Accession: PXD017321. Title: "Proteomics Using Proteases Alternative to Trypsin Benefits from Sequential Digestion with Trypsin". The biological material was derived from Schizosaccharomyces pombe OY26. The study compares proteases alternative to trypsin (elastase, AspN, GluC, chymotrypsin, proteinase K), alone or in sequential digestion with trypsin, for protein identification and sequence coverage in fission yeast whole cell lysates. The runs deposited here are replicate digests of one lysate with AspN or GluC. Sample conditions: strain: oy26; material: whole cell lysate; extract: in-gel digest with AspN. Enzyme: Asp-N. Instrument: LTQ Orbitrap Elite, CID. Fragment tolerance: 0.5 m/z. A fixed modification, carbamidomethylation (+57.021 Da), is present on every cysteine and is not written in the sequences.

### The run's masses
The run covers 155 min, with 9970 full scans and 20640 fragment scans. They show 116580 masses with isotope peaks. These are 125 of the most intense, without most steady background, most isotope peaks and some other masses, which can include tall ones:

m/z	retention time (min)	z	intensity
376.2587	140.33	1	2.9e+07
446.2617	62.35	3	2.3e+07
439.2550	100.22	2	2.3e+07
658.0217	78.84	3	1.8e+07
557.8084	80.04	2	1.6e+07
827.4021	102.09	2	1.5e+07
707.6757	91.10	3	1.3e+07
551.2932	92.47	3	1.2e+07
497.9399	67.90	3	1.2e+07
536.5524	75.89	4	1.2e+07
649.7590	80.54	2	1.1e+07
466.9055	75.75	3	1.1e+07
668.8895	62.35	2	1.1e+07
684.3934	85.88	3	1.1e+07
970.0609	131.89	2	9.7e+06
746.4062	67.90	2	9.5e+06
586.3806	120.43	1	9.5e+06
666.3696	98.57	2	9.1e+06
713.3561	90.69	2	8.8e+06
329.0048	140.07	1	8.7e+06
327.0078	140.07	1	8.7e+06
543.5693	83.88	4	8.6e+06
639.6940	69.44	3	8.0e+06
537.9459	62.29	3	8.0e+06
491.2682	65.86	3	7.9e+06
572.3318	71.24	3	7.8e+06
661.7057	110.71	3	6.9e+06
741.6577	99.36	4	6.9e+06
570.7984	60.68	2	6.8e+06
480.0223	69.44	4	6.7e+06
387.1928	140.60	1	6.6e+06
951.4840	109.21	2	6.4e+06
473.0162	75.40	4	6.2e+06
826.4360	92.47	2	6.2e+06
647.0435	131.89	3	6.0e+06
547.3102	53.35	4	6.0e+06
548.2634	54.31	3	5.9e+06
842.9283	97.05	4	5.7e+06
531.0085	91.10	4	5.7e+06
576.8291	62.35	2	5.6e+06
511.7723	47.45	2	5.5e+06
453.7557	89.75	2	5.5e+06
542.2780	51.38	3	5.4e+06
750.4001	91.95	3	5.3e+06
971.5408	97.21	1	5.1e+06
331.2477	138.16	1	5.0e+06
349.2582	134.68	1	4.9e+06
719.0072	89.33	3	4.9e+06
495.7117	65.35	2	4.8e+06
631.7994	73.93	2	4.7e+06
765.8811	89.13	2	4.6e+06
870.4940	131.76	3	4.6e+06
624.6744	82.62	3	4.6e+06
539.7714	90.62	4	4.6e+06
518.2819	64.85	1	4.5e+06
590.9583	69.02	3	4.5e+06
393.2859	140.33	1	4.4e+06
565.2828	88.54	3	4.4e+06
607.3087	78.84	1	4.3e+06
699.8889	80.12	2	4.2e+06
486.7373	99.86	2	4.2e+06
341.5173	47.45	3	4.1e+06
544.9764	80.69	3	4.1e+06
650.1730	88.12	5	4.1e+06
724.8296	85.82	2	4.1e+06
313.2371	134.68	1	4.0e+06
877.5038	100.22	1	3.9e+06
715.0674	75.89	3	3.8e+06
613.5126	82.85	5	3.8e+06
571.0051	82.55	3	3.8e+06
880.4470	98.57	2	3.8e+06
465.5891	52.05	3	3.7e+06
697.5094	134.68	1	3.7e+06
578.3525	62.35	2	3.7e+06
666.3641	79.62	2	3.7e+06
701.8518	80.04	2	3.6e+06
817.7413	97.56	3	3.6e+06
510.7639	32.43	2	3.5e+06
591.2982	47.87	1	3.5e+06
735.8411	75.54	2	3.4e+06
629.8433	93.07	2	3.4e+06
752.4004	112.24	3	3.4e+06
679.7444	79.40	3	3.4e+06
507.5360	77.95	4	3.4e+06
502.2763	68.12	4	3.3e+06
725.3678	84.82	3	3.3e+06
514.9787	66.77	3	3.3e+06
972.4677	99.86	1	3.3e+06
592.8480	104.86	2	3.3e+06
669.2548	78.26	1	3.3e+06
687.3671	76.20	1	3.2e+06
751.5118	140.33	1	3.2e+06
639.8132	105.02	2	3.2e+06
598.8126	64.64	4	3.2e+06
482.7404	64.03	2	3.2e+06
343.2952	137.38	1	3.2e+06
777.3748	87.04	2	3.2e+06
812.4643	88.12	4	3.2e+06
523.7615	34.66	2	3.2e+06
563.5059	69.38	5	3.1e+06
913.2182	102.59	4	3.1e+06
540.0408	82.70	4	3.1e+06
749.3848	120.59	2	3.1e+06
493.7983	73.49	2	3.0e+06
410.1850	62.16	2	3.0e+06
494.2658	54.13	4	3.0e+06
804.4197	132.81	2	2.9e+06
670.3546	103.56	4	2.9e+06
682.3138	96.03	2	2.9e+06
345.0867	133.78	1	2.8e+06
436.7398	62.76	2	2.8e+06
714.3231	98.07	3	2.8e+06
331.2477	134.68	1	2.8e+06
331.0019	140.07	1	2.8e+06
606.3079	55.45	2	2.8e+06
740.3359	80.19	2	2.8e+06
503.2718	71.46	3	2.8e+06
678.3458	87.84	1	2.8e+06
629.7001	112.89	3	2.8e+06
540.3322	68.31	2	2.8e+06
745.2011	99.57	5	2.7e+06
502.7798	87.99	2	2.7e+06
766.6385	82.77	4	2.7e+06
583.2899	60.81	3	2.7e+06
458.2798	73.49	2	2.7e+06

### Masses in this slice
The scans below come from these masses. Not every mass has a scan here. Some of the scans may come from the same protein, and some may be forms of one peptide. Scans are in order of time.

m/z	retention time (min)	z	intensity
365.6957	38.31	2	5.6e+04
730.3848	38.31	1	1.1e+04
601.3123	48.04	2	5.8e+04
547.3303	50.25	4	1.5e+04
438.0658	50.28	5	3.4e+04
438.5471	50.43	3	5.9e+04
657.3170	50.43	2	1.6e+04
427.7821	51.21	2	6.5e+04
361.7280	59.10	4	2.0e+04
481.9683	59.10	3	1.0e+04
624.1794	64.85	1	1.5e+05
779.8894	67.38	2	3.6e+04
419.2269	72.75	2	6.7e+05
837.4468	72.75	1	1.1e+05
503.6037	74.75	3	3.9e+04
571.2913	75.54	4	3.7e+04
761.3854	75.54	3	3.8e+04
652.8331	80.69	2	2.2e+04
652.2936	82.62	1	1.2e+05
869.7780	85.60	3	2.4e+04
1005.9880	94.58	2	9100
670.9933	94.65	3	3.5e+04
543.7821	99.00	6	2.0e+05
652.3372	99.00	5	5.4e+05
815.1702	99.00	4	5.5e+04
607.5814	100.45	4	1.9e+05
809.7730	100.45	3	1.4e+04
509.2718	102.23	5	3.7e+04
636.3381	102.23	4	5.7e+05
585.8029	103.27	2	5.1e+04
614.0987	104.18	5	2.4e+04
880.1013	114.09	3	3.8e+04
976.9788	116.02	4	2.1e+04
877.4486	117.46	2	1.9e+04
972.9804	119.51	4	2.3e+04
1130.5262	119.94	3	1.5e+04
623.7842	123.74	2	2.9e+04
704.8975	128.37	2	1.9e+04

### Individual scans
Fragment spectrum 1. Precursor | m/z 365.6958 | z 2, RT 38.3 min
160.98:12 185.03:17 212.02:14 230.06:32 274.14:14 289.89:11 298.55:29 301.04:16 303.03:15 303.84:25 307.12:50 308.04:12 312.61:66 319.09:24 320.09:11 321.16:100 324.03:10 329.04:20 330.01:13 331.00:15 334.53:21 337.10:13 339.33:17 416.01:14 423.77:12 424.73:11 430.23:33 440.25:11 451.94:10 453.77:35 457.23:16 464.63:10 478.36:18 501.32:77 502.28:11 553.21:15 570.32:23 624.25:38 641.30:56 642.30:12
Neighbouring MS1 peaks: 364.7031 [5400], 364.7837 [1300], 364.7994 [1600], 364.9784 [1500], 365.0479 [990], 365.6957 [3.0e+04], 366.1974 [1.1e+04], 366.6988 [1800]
Suggested sequence: DNARLAA, very strong
Fragment assignments: 160.98 = y2, 212.02 = b2-H2O, 230.06 = b2, 274.14 = y3, 301.04 = b3, 321.16 = b6(2+), 430.23 = y4, 457.23 = b4, 501.32 = y5, 502.28 = y5 isotope, 553.21 = b5-NH3, 570.32 = b5, 624.25 = b6-NH3, 641.30 = b6, 642.30 = b6 isotope

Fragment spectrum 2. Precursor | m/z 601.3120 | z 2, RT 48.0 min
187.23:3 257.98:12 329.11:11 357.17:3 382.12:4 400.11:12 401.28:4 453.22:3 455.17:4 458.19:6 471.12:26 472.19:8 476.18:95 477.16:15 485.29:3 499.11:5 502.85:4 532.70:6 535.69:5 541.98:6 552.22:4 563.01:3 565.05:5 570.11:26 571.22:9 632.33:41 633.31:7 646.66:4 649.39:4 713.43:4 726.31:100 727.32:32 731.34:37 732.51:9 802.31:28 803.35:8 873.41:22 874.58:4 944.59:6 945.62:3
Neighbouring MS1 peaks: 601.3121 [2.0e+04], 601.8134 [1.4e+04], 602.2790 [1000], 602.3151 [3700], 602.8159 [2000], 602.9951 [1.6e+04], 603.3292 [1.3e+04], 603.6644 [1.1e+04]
Suggested sequence: DAAAAAVRPGTTT, very strong
Fragment assignments: 257.98 = b3, 329.11 = b4, 357.17 = y7-H2O(2+), 382.12 = b5-H2O, 400.11 = b5, 401.28 = b5 isotope, 453.22 = b6-H2O, 458.19 = y5-H2O, 471.12 = b6, 472.19 = b6 isotope, 476.18 = y5, 477.16 = y5 isotope, 552.22 = b7-H2O, 570.11 = b7, 571.22 = b7 isotope, 632.33 = y6, 633.31 = y6 isotope, 713.43 = y7-H2O, 726.31 = b8, 727.32 = b8 isotope, 731.34 = y7, 732.51 = y7 isotope, 802.31 = y8, 803.35 = y8 isotope, 873.41 = y9, 874.58 = y9 isotope, 944.59 = y10, 945.62 = y10 isotope

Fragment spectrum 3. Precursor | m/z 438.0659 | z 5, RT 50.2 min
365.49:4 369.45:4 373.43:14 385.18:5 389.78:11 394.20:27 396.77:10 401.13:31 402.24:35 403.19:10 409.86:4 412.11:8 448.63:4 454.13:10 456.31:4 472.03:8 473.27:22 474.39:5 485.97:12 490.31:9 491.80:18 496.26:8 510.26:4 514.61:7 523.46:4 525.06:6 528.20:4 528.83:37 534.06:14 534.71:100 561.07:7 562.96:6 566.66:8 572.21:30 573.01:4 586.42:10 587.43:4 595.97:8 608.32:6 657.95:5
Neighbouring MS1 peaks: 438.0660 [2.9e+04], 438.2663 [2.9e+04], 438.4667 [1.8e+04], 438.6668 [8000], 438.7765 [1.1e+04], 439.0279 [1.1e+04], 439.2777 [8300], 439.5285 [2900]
Suggested sequence: DNKKTRIIPRHLQLAIRN, strong / AKKKAAKKKKQSAAASASSTPV, very weak
Fragment assignments (first sequence): 402.24 = y3, 403.19 = y3 isotope, 454.13 = b11(3+), 473.27 = y4, 474.39 = y4 isotope, 491.80 = b12(3+), 534.06 = b9(2+) or y13(3+), 572.21 = b14(3+), 586.42 = y5

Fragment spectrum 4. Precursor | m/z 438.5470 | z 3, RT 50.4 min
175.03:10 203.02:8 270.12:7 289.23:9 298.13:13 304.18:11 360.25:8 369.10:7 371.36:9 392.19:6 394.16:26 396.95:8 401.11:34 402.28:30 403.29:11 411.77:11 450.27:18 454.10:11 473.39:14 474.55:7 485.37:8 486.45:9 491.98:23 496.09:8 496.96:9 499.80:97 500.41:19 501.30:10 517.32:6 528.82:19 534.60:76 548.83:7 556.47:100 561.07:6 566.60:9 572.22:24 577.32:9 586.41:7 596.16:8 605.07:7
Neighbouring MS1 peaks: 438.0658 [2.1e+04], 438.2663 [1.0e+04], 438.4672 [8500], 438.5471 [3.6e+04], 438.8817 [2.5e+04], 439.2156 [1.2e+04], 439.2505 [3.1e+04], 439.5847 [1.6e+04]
Suggested sequence: DSIVHNACIER, very strong
Fragment assignments: 175.03 = y1 or a2, 203.02 = b2, 298.13 = b3-H2O, 304.18 = y2, 369.10 = b7(2+), 450.27 = y7(2+), 499.80 = y8(2+), 556.47 = y9(2+), 577.32 = y4

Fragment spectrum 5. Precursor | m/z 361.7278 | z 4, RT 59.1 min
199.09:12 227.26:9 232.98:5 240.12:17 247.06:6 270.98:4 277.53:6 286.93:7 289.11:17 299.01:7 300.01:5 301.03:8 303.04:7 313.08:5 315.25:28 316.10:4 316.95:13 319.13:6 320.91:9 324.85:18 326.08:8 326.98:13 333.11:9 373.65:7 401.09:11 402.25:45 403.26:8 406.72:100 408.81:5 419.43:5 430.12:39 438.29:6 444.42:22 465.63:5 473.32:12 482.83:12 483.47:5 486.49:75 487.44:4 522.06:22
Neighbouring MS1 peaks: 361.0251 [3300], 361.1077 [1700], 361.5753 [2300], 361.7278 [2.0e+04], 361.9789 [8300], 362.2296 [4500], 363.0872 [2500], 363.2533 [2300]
Relative to scan 3, this peptide measures about 742.41 Da lighter. The peaks in common include that scan's y3 and y4. Moved by the same mass, divided by the ion's charge: scan 3's b14(3+) to 324.85 (b8(3+) here).
Suggested sequence: IIPRHLQLAIRN, very strong
Fragment assignments: 227.26 = b2, 289.11 = y2, 324.85 = b8(3+), 402.25 = y3, 403.26 = y3 isotope, 406.72 = y10(3+), 430.12 = b7(2+), 444.42 = y11(3+), 473.32 = y4, 482.83 = y8(2+), 486.49 = b8(2+), 522.06 = b9(2+)

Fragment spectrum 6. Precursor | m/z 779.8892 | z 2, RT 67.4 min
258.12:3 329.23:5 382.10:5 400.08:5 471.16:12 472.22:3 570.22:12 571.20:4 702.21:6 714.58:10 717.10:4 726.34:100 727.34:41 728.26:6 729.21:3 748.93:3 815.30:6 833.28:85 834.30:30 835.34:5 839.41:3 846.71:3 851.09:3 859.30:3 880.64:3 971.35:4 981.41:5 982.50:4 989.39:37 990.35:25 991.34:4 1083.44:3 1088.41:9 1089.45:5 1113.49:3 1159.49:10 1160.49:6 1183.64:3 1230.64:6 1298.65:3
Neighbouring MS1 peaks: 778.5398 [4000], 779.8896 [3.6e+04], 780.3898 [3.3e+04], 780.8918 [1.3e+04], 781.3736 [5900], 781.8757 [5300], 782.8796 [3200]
Relative to scan 2, this peptide measures about 357.15 Da heavier. Recurring here: scan 2's b3, b5, b6, b7 and b8. Shifted by that mass: scan 2's y5 to 833.28 (y8 here), y6 to 989.39 (y9 here), y7 to 1088.41 (y10 here), y8 to 1159.49 (y11 here), y9 to 1230.64 (y12 here).
Suggested sequence: DAAAAAVRPGTTTDEL, very strong
Fragment assignments: 258.12 = b3, 382.10 = b5-H2O, 400.08 = b5, 471.16 = b6, 472.22 = b6 isotope, 570.22 = b7, 571.20 = b7 isotope, 714.58 = b15(2+), 726.34 = b8, 727.34 = b8 isotope, 815.30 = y8-H2O, 833.28 = y8, 834.30 = y8 isotope, 971.35 = y9-H2O, 981.41 = b11, 989.39 = y9, 990.35 = y9 isotope, 1088.41 = y10, 1089.45 = y10 isotope, 1159.49 = y11, 1160.49 = y11 isotope, 1183.64 = b13, 1230.64 = y12, 1298.65 = b14

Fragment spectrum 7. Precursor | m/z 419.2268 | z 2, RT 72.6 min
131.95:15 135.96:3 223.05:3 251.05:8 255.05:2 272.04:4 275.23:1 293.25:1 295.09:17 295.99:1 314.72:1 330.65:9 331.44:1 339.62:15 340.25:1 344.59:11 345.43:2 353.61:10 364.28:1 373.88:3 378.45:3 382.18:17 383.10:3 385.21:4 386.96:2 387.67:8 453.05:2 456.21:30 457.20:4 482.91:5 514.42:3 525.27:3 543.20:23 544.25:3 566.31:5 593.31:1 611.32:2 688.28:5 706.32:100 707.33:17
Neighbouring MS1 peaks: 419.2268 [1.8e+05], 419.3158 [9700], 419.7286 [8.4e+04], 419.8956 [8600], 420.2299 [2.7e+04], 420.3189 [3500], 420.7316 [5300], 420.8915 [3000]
Suggested sequence: DRLASYL, very strong
Fragment assignments: 131.95 = y1, 135.96 = Imm-Y, 255.05 = b2-NH3, 272.04 = b2, 295.09 = y2, 353.61 = b6(2+), 382.18 = y3, 383.10 = y3 isotope, 385.21 = b3, 453.05 = y4, 456.21 = b4, 457.20 = b4 isotope, 525.27 = b5-H2O, 543.20 = b5, 544.25 = b5 isotope, 566.31 = y5, 688.28 = b6-H2O, 706.32 = b6, 707.33 = b6 isotope

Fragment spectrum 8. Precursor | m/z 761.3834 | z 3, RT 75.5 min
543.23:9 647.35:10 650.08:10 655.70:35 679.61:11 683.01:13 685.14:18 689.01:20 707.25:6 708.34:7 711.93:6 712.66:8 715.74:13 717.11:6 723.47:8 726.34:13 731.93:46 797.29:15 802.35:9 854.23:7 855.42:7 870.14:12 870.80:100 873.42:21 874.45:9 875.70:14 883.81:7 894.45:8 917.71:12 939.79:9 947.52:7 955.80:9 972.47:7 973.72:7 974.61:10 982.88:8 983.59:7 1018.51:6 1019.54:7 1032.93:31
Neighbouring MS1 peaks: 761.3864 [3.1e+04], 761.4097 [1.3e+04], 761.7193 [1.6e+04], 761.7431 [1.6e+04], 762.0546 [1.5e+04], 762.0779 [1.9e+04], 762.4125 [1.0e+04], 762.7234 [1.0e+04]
Suggested sequence: DDFRLKYENEVALRQSVEA, very strong
Fragment assignments: 647.35 = b5, 655.70 = b10(2+), 731.93 = b18(3+) or b12-H2O(2+), 797.29 = b13(2+), 802.35 = y7, 873.42 = y8, 874.45 = y8 isotope, 875.70 = b14(2+), 939.79 = b15(2+), 972.47 = y9, 982.88 = b16(2+), 1032.93 = b17(2+)

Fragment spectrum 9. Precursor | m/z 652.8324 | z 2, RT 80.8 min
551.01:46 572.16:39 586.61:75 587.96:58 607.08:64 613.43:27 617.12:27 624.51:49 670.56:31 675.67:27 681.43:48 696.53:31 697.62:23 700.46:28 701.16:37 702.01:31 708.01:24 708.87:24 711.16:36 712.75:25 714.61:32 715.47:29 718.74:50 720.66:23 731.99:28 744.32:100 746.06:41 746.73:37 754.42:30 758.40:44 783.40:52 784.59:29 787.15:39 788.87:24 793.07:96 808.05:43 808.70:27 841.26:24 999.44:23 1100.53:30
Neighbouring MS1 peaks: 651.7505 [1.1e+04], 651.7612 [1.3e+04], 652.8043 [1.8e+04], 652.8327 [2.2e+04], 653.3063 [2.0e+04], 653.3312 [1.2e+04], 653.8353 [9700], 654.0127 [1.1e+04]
Suggested sequence: DIRGQALSSATW, very weak
Fragment assignments: 551.01 = y5 or b11(2+), 754.42 = b7, 841.26 = b8, 999.44 = b10, 1100.53 = b11

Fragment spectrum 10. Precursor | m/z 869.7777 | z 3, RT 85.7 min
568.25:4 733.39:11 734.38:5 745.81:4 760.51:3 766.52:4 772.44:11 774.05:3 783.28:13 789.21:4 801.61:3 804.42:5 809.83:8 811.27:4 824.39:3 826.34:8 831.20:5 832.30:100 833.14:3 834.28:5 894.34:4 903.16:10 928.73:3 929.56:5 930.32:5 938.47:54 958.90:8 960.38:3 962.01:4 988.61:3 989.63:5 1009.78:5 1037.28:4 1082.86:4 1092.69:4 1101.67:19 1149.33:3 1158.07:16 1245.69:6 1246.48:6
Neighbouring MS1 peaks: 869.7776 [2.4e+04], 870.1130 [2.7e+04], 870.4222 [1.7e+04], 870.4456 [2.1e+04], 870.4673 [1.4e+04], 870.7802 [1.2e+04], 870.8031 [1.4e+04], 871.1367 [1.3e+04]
Suggested sequence: DKNTAFGGNSVKAASGINAAPTQLQF, strong
Fragment assignments: 733.39 = y6, 772.44 = b24(3+), 804.42 = y7, 809.83 = b17(2+), 989.63 = y9, 1158.07 = b24(2+)

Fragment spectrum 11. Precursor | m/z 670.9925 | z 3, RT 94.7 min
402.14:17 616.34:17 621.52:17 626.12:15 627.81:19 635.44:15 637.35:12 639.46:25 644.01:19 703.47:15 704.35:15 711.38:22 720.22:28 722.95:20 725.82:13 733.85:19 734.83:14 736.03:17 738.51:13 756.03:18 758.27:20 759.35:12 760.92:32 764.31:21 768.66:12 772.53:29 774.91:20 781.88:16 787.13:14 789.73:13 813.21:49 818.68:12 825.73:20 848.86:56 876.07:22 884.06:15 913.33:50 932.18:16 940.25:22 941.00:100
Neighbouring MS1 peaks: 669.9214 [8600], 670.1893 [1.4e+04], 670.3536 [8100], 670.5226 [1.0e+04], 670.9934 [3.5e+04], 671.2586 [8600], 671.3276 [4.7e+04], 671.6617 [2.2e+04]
Suggested sequence: DAEAWFNEKSKELTTEI, very strong
Fragment assignments: 720.22 = b6 or y12(2+), 774.91 = b13(2+), 813.21 = y13(2+), 825.73 = b14(2+), 848.86 = y14(2+), 876.07 = b15(2+), 913.33 = y15(2+)

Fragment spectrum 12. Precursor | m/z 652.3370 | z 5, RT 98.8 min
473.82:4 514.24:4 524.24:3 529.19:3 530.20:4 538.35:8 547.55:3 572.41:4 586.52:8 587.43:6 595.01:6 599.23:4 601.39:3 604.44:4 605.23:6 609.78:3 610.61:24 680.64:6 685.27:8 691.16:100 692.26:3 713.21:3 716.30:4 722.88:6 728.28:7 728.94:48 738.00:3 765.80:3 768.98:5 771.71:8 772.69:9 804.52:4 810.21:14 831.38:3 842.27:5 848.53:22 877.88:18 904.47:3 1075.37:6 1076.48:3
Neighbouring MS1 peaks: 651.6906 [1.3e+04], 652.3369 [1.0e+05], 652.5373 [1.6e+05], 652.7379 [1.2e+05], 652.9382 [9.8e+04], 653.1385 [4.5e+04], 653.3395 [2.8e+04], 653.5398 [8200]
Suggested sequence: DGSRNVSDDELEIARIQGETFFKTVFRK, strong
Fragment assignments: 530.20 = b5, 538.35 = b10(2+), 586.52 = y14(3+), 691.16 = y17(3+), 716.30 = b7, 771.71 = y19(3+), 810.21 = y20(3+), 831.38 = b8, 848.53 = y21(3+), 1075.37 = b10, 1076.48 = b10 isotope

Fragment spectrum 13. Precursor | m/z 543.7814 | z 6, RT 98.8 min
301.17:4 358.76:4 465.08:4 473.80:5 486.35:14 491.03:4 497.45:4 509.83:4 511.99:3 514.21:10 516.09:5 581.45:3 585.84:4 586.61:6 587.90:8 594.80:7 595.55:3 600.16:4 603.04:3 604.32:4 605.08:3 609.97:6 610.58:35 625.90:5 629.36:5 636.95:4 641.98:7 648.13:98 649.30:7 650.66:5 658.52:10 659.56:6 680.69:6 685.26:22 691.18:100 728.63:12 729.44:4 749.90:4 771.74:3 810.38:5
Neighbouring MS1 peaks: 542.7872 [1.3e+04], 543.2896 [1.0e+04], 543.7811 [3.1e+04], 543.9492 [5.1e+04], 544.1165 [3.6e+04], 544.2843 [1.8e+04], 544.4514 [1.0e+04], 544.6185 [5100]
Suggested sequence: DGSRNVSDDELEIARIQGETFFKTVFRK, strong
Fragment assignments: 629.36 = b6, 648.13 = y16(3+), 691.18 = y17(3+), 728.63 = y18(3+)

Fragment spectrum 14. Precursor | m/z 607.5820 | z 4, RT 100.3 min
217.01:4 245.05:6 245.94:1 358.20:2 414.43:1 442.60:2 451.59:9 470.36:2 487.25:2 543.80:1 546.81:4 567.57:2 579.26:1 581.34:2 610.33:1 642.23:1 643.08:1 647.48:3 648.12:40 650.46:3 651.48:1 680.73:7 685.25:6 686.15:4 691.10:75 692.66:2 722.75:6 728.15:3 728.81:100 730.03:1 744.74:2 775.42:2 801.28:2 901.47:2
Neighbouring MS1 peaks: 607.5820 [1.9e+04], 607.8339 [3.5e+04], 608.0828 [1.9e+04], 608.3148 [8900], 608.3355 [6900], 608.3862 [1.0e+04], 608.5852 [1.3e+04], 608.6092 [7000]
Against scan 13, the neutral mass is about 830.35 Da lighter. Shared peaks include scan 13's y16(3+), y17(3+) and y18(3+).
Suggested sequence: DELEIARIQGETFFKTVFRK, strong
Fragment assignments: 245.05 = b2, 358.20 = b3, 487.25 = b4, 648.12 = y16(3+), 650.46 = y5, 651.48 = y5 isotope, 680.73 = y11(2+), 691.10 = y17(3+), 728.81 = y18(3+), 744.74 = y12(2+), 801.28 = y13(2+)

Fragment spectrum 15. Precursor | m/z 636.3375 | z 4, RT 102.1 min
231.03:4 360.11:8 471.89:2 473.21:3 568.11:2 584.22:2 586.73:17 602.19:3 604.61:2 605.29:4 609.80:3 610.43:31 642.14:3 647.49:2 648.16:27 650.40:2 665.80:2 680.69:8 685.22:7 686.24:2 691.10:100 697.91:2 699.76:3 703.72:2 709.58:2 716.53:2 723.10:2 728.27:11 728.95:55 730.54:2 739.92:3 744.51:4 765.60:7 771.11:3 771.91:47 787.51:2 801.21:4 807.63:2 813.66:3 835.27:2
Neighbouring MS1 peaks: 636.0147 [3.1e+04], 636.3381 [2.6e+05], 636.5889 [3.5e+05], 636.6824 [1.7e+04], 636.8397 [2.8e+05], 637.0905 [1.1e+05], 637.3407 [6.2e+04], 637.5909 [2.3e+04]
Compared with scan 14, this peptide measures about 115.02 Da heavier. Shared peaks include scan 14's y5, y11(2+), y12(2+), y16(3+) and y17(3+). Shifted by that mass: that scan's b2 to 360.11 (b3 here), b3 to 473.21 (b4 here), b4 to 602.19 (b5 here).
Suggested sequence: DDELEIARIQGETFFKTVFRK, very strong
Fragment assignments: 231.03 = b2, 360.11 = b3, 471.89 = b8(2+), 473.21 = b4, 586.73 = y14(3+), 602.19 = b5, 610.43 = y15(3+), 648.16 = y16(3+), 650.40 = y5, 680.69 = y11(2+), 691.10 = y17(3+), 744.51 = y12(2+), 771.91 = y19(3+)

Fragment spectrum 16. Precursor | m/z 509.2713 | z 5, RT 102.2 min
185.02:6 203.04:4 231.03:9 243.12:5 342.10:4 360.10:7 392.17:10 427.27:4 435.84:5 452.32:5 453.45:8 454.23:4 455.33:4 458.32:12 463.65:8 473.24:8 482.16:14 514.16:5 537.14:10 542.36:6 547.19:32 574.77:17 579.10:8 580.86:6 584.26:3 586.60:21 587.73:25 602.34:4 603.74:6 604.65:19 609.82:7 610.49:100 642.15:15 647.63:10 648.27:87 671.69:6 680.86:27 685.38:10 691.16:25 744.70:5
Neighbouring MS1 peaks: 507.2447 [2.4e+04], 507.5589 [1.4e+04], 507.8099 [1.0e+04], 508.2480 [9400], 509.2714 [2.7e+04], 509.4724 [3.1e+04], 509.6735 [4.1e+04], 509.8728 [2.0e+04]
The same neutral mass as scan 15, at another charge and at about the same time. Recurring here: scan 15's b2, b3, b4, b5, y11(2+), y14(3+), y15(3+) and y17(3+).
Suggested sequence: DDELEIARIQGETFFKTVFRK, very strong
Fragment assignments: 203.04 = a2, 231.03 = b2, 342.10 = b3-H2O, 360.10 = b3, 473.24 = b4, 537.14 = y8(2+), 584.26 = b5-H2O, 586.60 = y14(3+), 587.73 = y9(2+), 602.34 = b5, 610.49 = y15(3+), 680.86 = y11(2+), 685.38 = b12(2+), 691.16 = y17(3+)

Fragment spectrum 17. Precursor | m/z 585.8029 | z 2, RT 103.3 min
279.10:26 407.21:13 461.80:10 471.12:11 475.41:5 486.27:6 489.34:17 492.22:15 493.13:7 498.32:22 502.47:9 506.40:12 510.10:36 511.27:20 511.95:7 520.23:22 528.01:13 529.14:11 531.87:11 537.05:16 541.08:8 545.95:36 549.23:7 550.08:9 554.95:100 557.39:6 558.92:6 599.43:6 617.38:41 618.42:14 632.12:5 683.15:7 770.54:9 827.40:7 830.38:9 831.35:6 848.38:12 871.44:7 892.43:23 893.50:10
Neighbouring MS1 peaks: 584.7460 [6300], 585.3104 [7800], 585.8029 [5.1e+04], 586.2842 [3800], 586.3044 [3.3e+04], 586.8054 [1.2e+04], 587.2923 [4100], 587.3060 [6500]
Suggested sequence: unidentified

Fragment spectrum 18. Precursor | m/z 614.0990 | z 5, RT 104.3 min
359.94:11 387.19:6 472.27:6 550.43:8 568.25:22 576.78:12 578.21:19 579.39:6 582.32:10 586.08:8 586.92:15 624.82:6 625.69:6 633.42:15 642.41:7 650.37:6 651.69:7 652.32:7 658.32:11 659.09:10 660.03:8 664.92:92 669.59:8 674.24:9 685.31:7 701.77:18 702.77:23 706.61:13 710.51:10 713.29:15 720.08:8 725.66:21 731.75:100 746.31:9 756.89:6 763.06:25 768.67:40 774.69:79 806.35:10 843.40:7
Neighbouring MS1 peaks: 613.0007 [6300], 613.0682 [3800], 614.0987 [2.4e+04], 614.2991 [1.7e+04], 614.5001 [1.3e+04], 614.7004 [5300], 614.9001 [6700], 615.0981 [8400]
Suggested sequence: DLEM(ox)QIESLTEELAYLKKNHEEEMK, moderate / DLEMQIESLTEELAYLKKNHEEEM(ox)K, very weak
Fragment assignments (first sequence): 586.92 = y9(2+), 633.42 = b5, 664.92 = y16(3+), 731.75 = y18(3+), 746.31 = b6, 774.69 = b13(2+) or y19(3+)

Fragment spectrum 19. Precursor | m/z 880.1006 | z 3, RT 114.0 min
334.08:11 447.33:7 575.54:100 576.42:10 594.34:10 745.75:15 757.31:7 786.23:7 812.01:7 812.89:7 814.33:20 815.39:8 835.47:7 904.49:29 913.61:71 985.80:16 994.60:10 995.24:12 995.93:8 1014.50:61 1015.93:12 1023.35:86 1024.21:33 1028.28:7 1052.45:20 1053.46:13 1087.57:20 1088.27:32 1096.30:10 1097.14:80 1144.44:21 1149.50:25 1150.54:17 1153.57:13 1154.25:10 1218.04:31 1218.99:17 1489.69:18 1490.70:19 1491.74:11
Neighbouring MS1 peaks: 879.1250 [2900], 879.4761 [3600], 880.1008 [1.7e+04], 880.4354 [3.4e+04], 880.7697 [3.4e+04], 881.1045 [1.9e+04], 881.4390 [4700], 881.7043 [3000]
Suggested sequence: DAFLFGYPTRYGTPPAQFRTFW, strong
Fragment assignments: 334.08 = b3, 447.33 = b4, 575.54 = y9(2+), 594.34 = b5, 745.75 = b13(2+), 786.23 = a7, 814.33 = b7, 815.39 = b7 isotope, 994.60 = y16(2+), 1015.93 = b18(2+), 1023.35 = y17(2+), 1052.45 = y8, 1053.46 = y8 isotope, 1087.57 = y18-H2O(2+), 1096.30 = y18(2+), 1149.50 = y9, 1153.57 = y19(2+), 1218.04 = b21(2+), 1489.69 = b13, 1490.70 = b13 isotope

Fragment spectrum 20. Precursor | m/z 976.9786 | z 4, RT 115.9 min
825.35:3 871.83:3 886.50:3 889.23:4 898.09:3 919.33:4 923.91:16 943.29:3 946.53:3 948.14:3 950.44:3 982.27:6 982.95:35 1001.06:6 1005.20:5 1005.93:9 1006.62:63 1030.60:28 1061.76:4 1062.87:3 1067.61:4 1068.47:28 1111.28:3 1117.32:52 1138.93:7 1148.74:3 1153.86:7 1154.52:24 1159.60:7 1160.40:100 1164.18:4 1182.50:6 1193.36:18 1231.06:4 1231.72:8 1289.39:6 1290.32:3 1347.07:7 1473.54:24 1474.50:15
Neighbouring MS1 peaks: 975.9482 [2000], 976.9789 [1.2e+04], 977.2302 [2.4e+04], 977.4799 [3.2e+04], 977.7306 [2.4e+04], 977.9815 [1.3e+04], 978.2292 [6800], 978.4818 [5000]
Suggested sequence: DVNVEM(ox)NAAPGVDLTQLLNNMRSQYEQLAEQNRK, strong
Fragment assignments: 889.23 = b8, 943.29 = b9-NH3, 948.14 = y15(2+), 982.95 = y25(3+), 1005.93 = b19(2+), 1061.76 = y17(2+), 1193.36 = y31(3+), 1289.39 = y21(2+), 1473.54 = y25(2+)

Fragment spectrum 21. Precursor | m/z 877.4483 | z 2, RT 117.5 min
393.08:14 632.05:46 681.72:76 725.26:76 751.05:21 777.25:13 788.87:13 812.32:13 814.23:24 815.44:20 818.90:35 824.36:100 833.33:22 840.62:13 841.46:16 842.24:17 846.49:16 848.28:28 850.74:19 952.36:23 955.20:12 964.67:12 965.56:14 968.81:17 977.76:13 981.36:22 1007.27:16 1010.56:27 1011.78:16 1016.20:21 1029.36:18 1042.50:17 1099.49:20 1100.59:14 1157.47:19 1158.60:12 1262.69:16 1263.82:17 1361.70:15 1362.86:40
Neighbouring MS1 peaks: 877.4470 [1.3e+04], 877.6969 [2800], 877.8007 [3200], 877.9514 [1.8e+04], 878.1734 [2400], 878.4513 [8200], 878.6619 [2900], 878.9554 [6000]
Suggested sequence: (ac)-VTILKPEEFYVSSEA, very strong
Fragment assignments: 393.08 = y4, 632.05 = b10(2+), 681.72 = b11(2+), 725.26 = b12(2+), 952.36 = b8, 1099.49 = b9, 1100.59 = b9 isotope, 1157.47 = y10, 1158.60 = y10 isotope, 1262.69 = b10, 1361.70 = b11

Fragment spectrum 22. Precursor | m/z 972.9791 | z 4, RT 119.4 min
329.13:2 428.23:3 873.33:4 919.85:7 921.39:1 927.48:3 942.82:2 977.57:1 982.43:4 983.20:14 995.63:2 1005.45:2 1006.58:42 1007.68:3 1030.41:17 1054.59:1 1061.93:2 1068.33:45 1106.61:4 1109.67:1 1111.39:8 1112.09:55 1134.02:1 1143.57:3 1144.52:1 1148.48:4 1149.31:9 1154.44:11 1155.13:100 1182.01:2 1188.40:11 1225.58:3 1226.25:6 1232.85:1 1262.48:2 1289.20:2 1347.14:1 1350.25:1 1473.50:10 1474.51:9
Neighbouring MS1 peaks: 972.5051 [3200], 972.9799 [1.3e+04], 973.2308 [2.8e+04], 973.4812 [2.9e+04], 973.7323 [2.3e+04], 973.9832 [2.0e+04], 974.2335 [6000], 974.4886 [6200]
Suggested sequence: DVNVEMNAAPGVDLTQLLNNMRSQYEQLAEQNRK, strong
Fragment assignments: 329.13 = b3, 428.23 = b4, 873.33 = b8, 927.48 = b9-NH3, 1006.58 = y26(3+), 1068.33 = y28(3+), 1225.58 = y32(3+), 1473.50 = y25(2+)

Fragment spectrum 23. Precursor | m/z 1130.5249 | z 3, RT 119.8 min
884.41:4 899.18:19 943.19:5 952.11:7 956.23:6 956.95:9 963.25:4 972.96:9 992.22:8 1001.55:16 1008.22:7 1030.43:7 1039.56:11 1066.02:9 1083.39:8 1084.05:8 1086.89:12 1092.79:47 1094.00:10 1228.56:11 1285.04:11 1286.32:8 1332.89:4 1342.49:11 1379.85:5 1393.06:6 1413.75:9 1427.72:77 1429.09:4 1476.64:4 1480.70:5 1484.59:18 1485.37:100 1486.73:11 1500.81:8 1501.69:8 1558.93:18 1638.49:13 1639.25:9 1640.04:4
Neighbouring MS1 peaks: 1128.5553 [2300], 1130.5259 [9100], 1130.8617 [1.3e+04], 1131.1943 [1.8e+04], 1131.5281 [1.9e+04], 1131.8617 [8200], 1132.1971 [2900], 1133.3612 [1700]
Suggested sequence: DCFPSTLNYYAFPKSVCTSVNEIICHGIP, weak
Fragment assignments: 956.23 = y17(2+), 1228.56 = y21(2+), 1285.04 = y22(2+), 1484.59 = y26(2+) or b25(2+)

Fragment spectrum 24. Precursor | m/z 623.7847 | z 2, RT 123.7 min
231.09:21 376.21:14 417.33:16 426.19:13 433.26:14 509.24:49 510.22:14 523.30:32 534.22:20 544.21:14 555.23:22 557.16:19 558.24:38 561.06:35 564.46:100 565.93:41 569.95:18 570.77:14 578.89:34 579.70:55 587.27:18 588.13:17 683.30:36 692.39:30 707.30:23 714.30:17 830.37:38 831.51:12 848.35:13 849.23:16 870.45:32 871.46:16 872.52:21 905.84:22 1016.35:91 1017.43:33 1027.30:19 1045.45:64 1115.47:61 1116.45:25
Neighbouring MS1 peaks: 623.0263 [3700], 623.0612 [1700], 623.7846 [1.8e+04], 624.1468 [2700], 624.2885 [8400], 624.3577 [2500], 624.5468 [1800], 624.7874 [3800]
Suggested sequence: DYFEQFGEVL, very strong
Fragment assignments: 231.09 = y2, 417.33 = y4, 426.19 = b3, 555.23 = b4, 564.46 = y5, 683.30 = b5, 692.39 = y6, 830.37 = b6, 831.51 = b6 isotope, 1016.35 = b8, 1017.43 = b8 isotope, 1115.47 = b9, 1116.45 = b9 isotope

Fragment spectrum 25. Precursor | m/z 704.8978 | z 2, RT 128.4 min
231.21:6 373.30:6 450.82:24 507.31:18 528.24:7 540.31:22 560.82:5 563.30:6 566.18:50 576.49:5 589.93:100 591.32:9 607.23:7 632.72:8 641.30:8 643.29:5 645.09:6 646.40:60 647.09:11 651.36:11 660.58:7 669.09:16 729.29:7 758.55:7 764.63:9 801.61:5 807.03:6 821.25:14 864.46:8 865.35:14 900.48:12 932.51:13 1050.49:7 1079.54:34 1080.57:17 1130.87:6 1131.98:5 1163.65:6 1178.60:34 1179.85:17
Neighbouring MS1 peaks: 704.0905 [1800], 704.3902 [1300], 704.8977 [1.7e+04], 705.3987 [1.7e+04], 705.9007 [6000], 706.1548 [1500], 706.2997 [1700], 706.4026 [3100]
Suggested sequence: DYPFKPLAFVLV, very strong
Fragment assignments: 231.21 = y2, 540.31 = b9(2+), 566.18 = y10(2+), 589.93 = b10(2+), 646.40 = b11(2+), 651.36 = b5, 758.55 = y7, 932.51 = b8, 1079.54 = b9, 1080.57 = b9 isotope, 1178.60 = b10

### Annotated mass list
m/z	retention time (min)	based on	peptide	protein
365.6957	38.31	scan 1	DNARLAA	KRT10 of Homo sapiens (or a close relative), a contaminant
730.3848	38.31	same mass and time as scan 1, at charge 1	DNARLAA	KRT10 of Homo sapiens (or a close relative), a contaminant
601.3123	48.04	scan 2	DAAAAAVRPGTTT	fma1
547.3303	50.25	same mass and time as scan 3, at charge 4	DNKKTRIIPRHLQLAIRN	hta1 (or a close relative)
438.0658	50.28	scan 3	DNKKTRIIPRHLQLAIRN	hta1 (or a close relative)
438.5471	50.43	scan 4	DSIVHNACIER	fma1
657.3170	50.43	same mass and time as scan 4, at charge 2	DSIVHNACIER	fma1
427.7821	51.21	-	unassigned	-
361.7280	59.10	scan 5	IIPRHLQLAIRN	hta1 (or a close relative)
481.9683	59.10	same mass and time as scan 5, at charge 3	IIPRHLQLAIRN	hta1 (or a close relative)
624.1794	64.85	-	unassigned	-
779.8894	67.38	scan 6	DAAAAAVRPGTTTDEL	fma1
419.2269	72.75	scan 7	DRLASYL	KRT10 of Homo sapiens (or a close relative), a contaminant
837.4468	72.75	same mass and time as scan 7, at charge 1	DRLASYL	KRT10 of Homo sapiens (or a close relative), a contaminant
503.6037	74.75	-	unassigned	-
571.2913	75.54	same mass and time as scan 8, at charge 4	DDFRLKYENEVALRQSVEA	KRT10 of Homo sapiens (or a close relative), a contaminant
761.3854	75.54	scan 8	DDFRLKYENEVALRQSVEA	KRT10 of Homo sapiens (or a close relative), a contaminant
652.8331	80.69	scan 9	DIRGQALSSATW (only a guess)	SPBC660.15, if the peptide is right
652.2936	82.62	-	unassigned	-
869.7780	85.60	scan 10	DKNTAFGGNSVKAASGINAAPTQLQF	osm1
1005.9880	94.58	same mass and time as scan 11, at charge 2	DAEAWFNEKSKELTTEI	KRT10 of Homo sapiens (or a close relative), a contaminant
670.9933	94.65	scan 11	DAEAWFNEKSKELTTEI	KRT10 of Homo sapiens (or a close relative), a contaminant
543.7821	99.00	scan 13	DGSRNVSDDELEIARIQGETFFKTVFRK	obr1
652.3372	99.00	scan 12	DGSRNVSDDELEIARIQGETFFKTVFRK	obr1
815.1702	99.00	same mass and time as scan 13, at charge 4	DGSRNVSDDELEIARIQGETFFKTVFRK	obr1
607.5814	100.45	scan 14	DELEIARIQGETFFKTVFRK	obr1
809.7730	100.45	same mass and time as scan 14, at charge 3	DELEIARIQGETFFKTVFRK	obr1
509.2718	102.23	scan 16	DDELEIARIQGETFFKTVFRK	obr1
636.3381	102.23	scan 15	DDELEIARIQGETFFKTVFRK	obr1
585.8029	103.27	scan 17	unassigned	-
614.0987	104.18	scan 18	DLEM(ox)QIESLTEELAYLKKNHEEEMK (site uncertain)	KRT10 of Homo sapiens (or a close relative), a contaminant
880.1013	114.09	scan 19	DAFLFGYPTRYGTPPAQFRTFW	obr1
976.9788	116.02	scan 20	DVNVEM(ox)NAAPGVDLTQLLNNMRSQYEQLAEQNRK	KRT10 of Homo sapiens (or a close relative), a contaminant
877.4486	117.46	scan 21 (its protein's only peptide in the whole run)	(ac)-VTILKPEEFYVSSEA	rrp4 (rests on one peptide)
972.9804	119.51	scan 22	DVNVEMNAAPGVDLTQLLNNMRSQYEQLAEQNRK	KRT10 of Homo sapiens (or a close relative), a contaminant
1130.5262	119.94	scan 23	DCFPSTLNYYAFPKSVCTSVNEIICHGIP (uncertain)	fma1, if the peptide is right
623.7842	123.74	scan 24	DYFEQFGEVL	SPBC660.15
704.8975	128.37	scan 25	DYPFKPLAFVLV	osm1

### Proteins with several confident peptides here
- Scans 1, 7, 8, 11, 18, 20 and 22: 6 peptides of Keratin, type I cytoskeletal 10 (KRT10, P13645, Homo sapiens), a common contaminant. These scans cover residues 155-161, 225-250, 268-292 and 301-351 of its 584 residues.
- Scans 2, 4 and 6: 3 peptides of Methionine aminopeptidase 1 (fma1, O59730). These scans cover residues 140-166 of its 379 residues. Scan 23 may belong here too.
- Scans 3 and 5: 2 peptides of Histone H2A-alpha (hta1, P04909). These scans cover residues 74-91 of its 132 residues. Each could also come from a close relative.
- Scans 10 and 25: 2 peptides of Fumarate reductase (osm1, O13755). These scans cover residues 68-93 and 164-175 of its 513 residues.
- Scans 12, 13, 14, 15, 16 and 19: 4 peptides of P25 protein (obr1, P30821). These scans cover residues 73-94 and 175-202 of its 202 residues.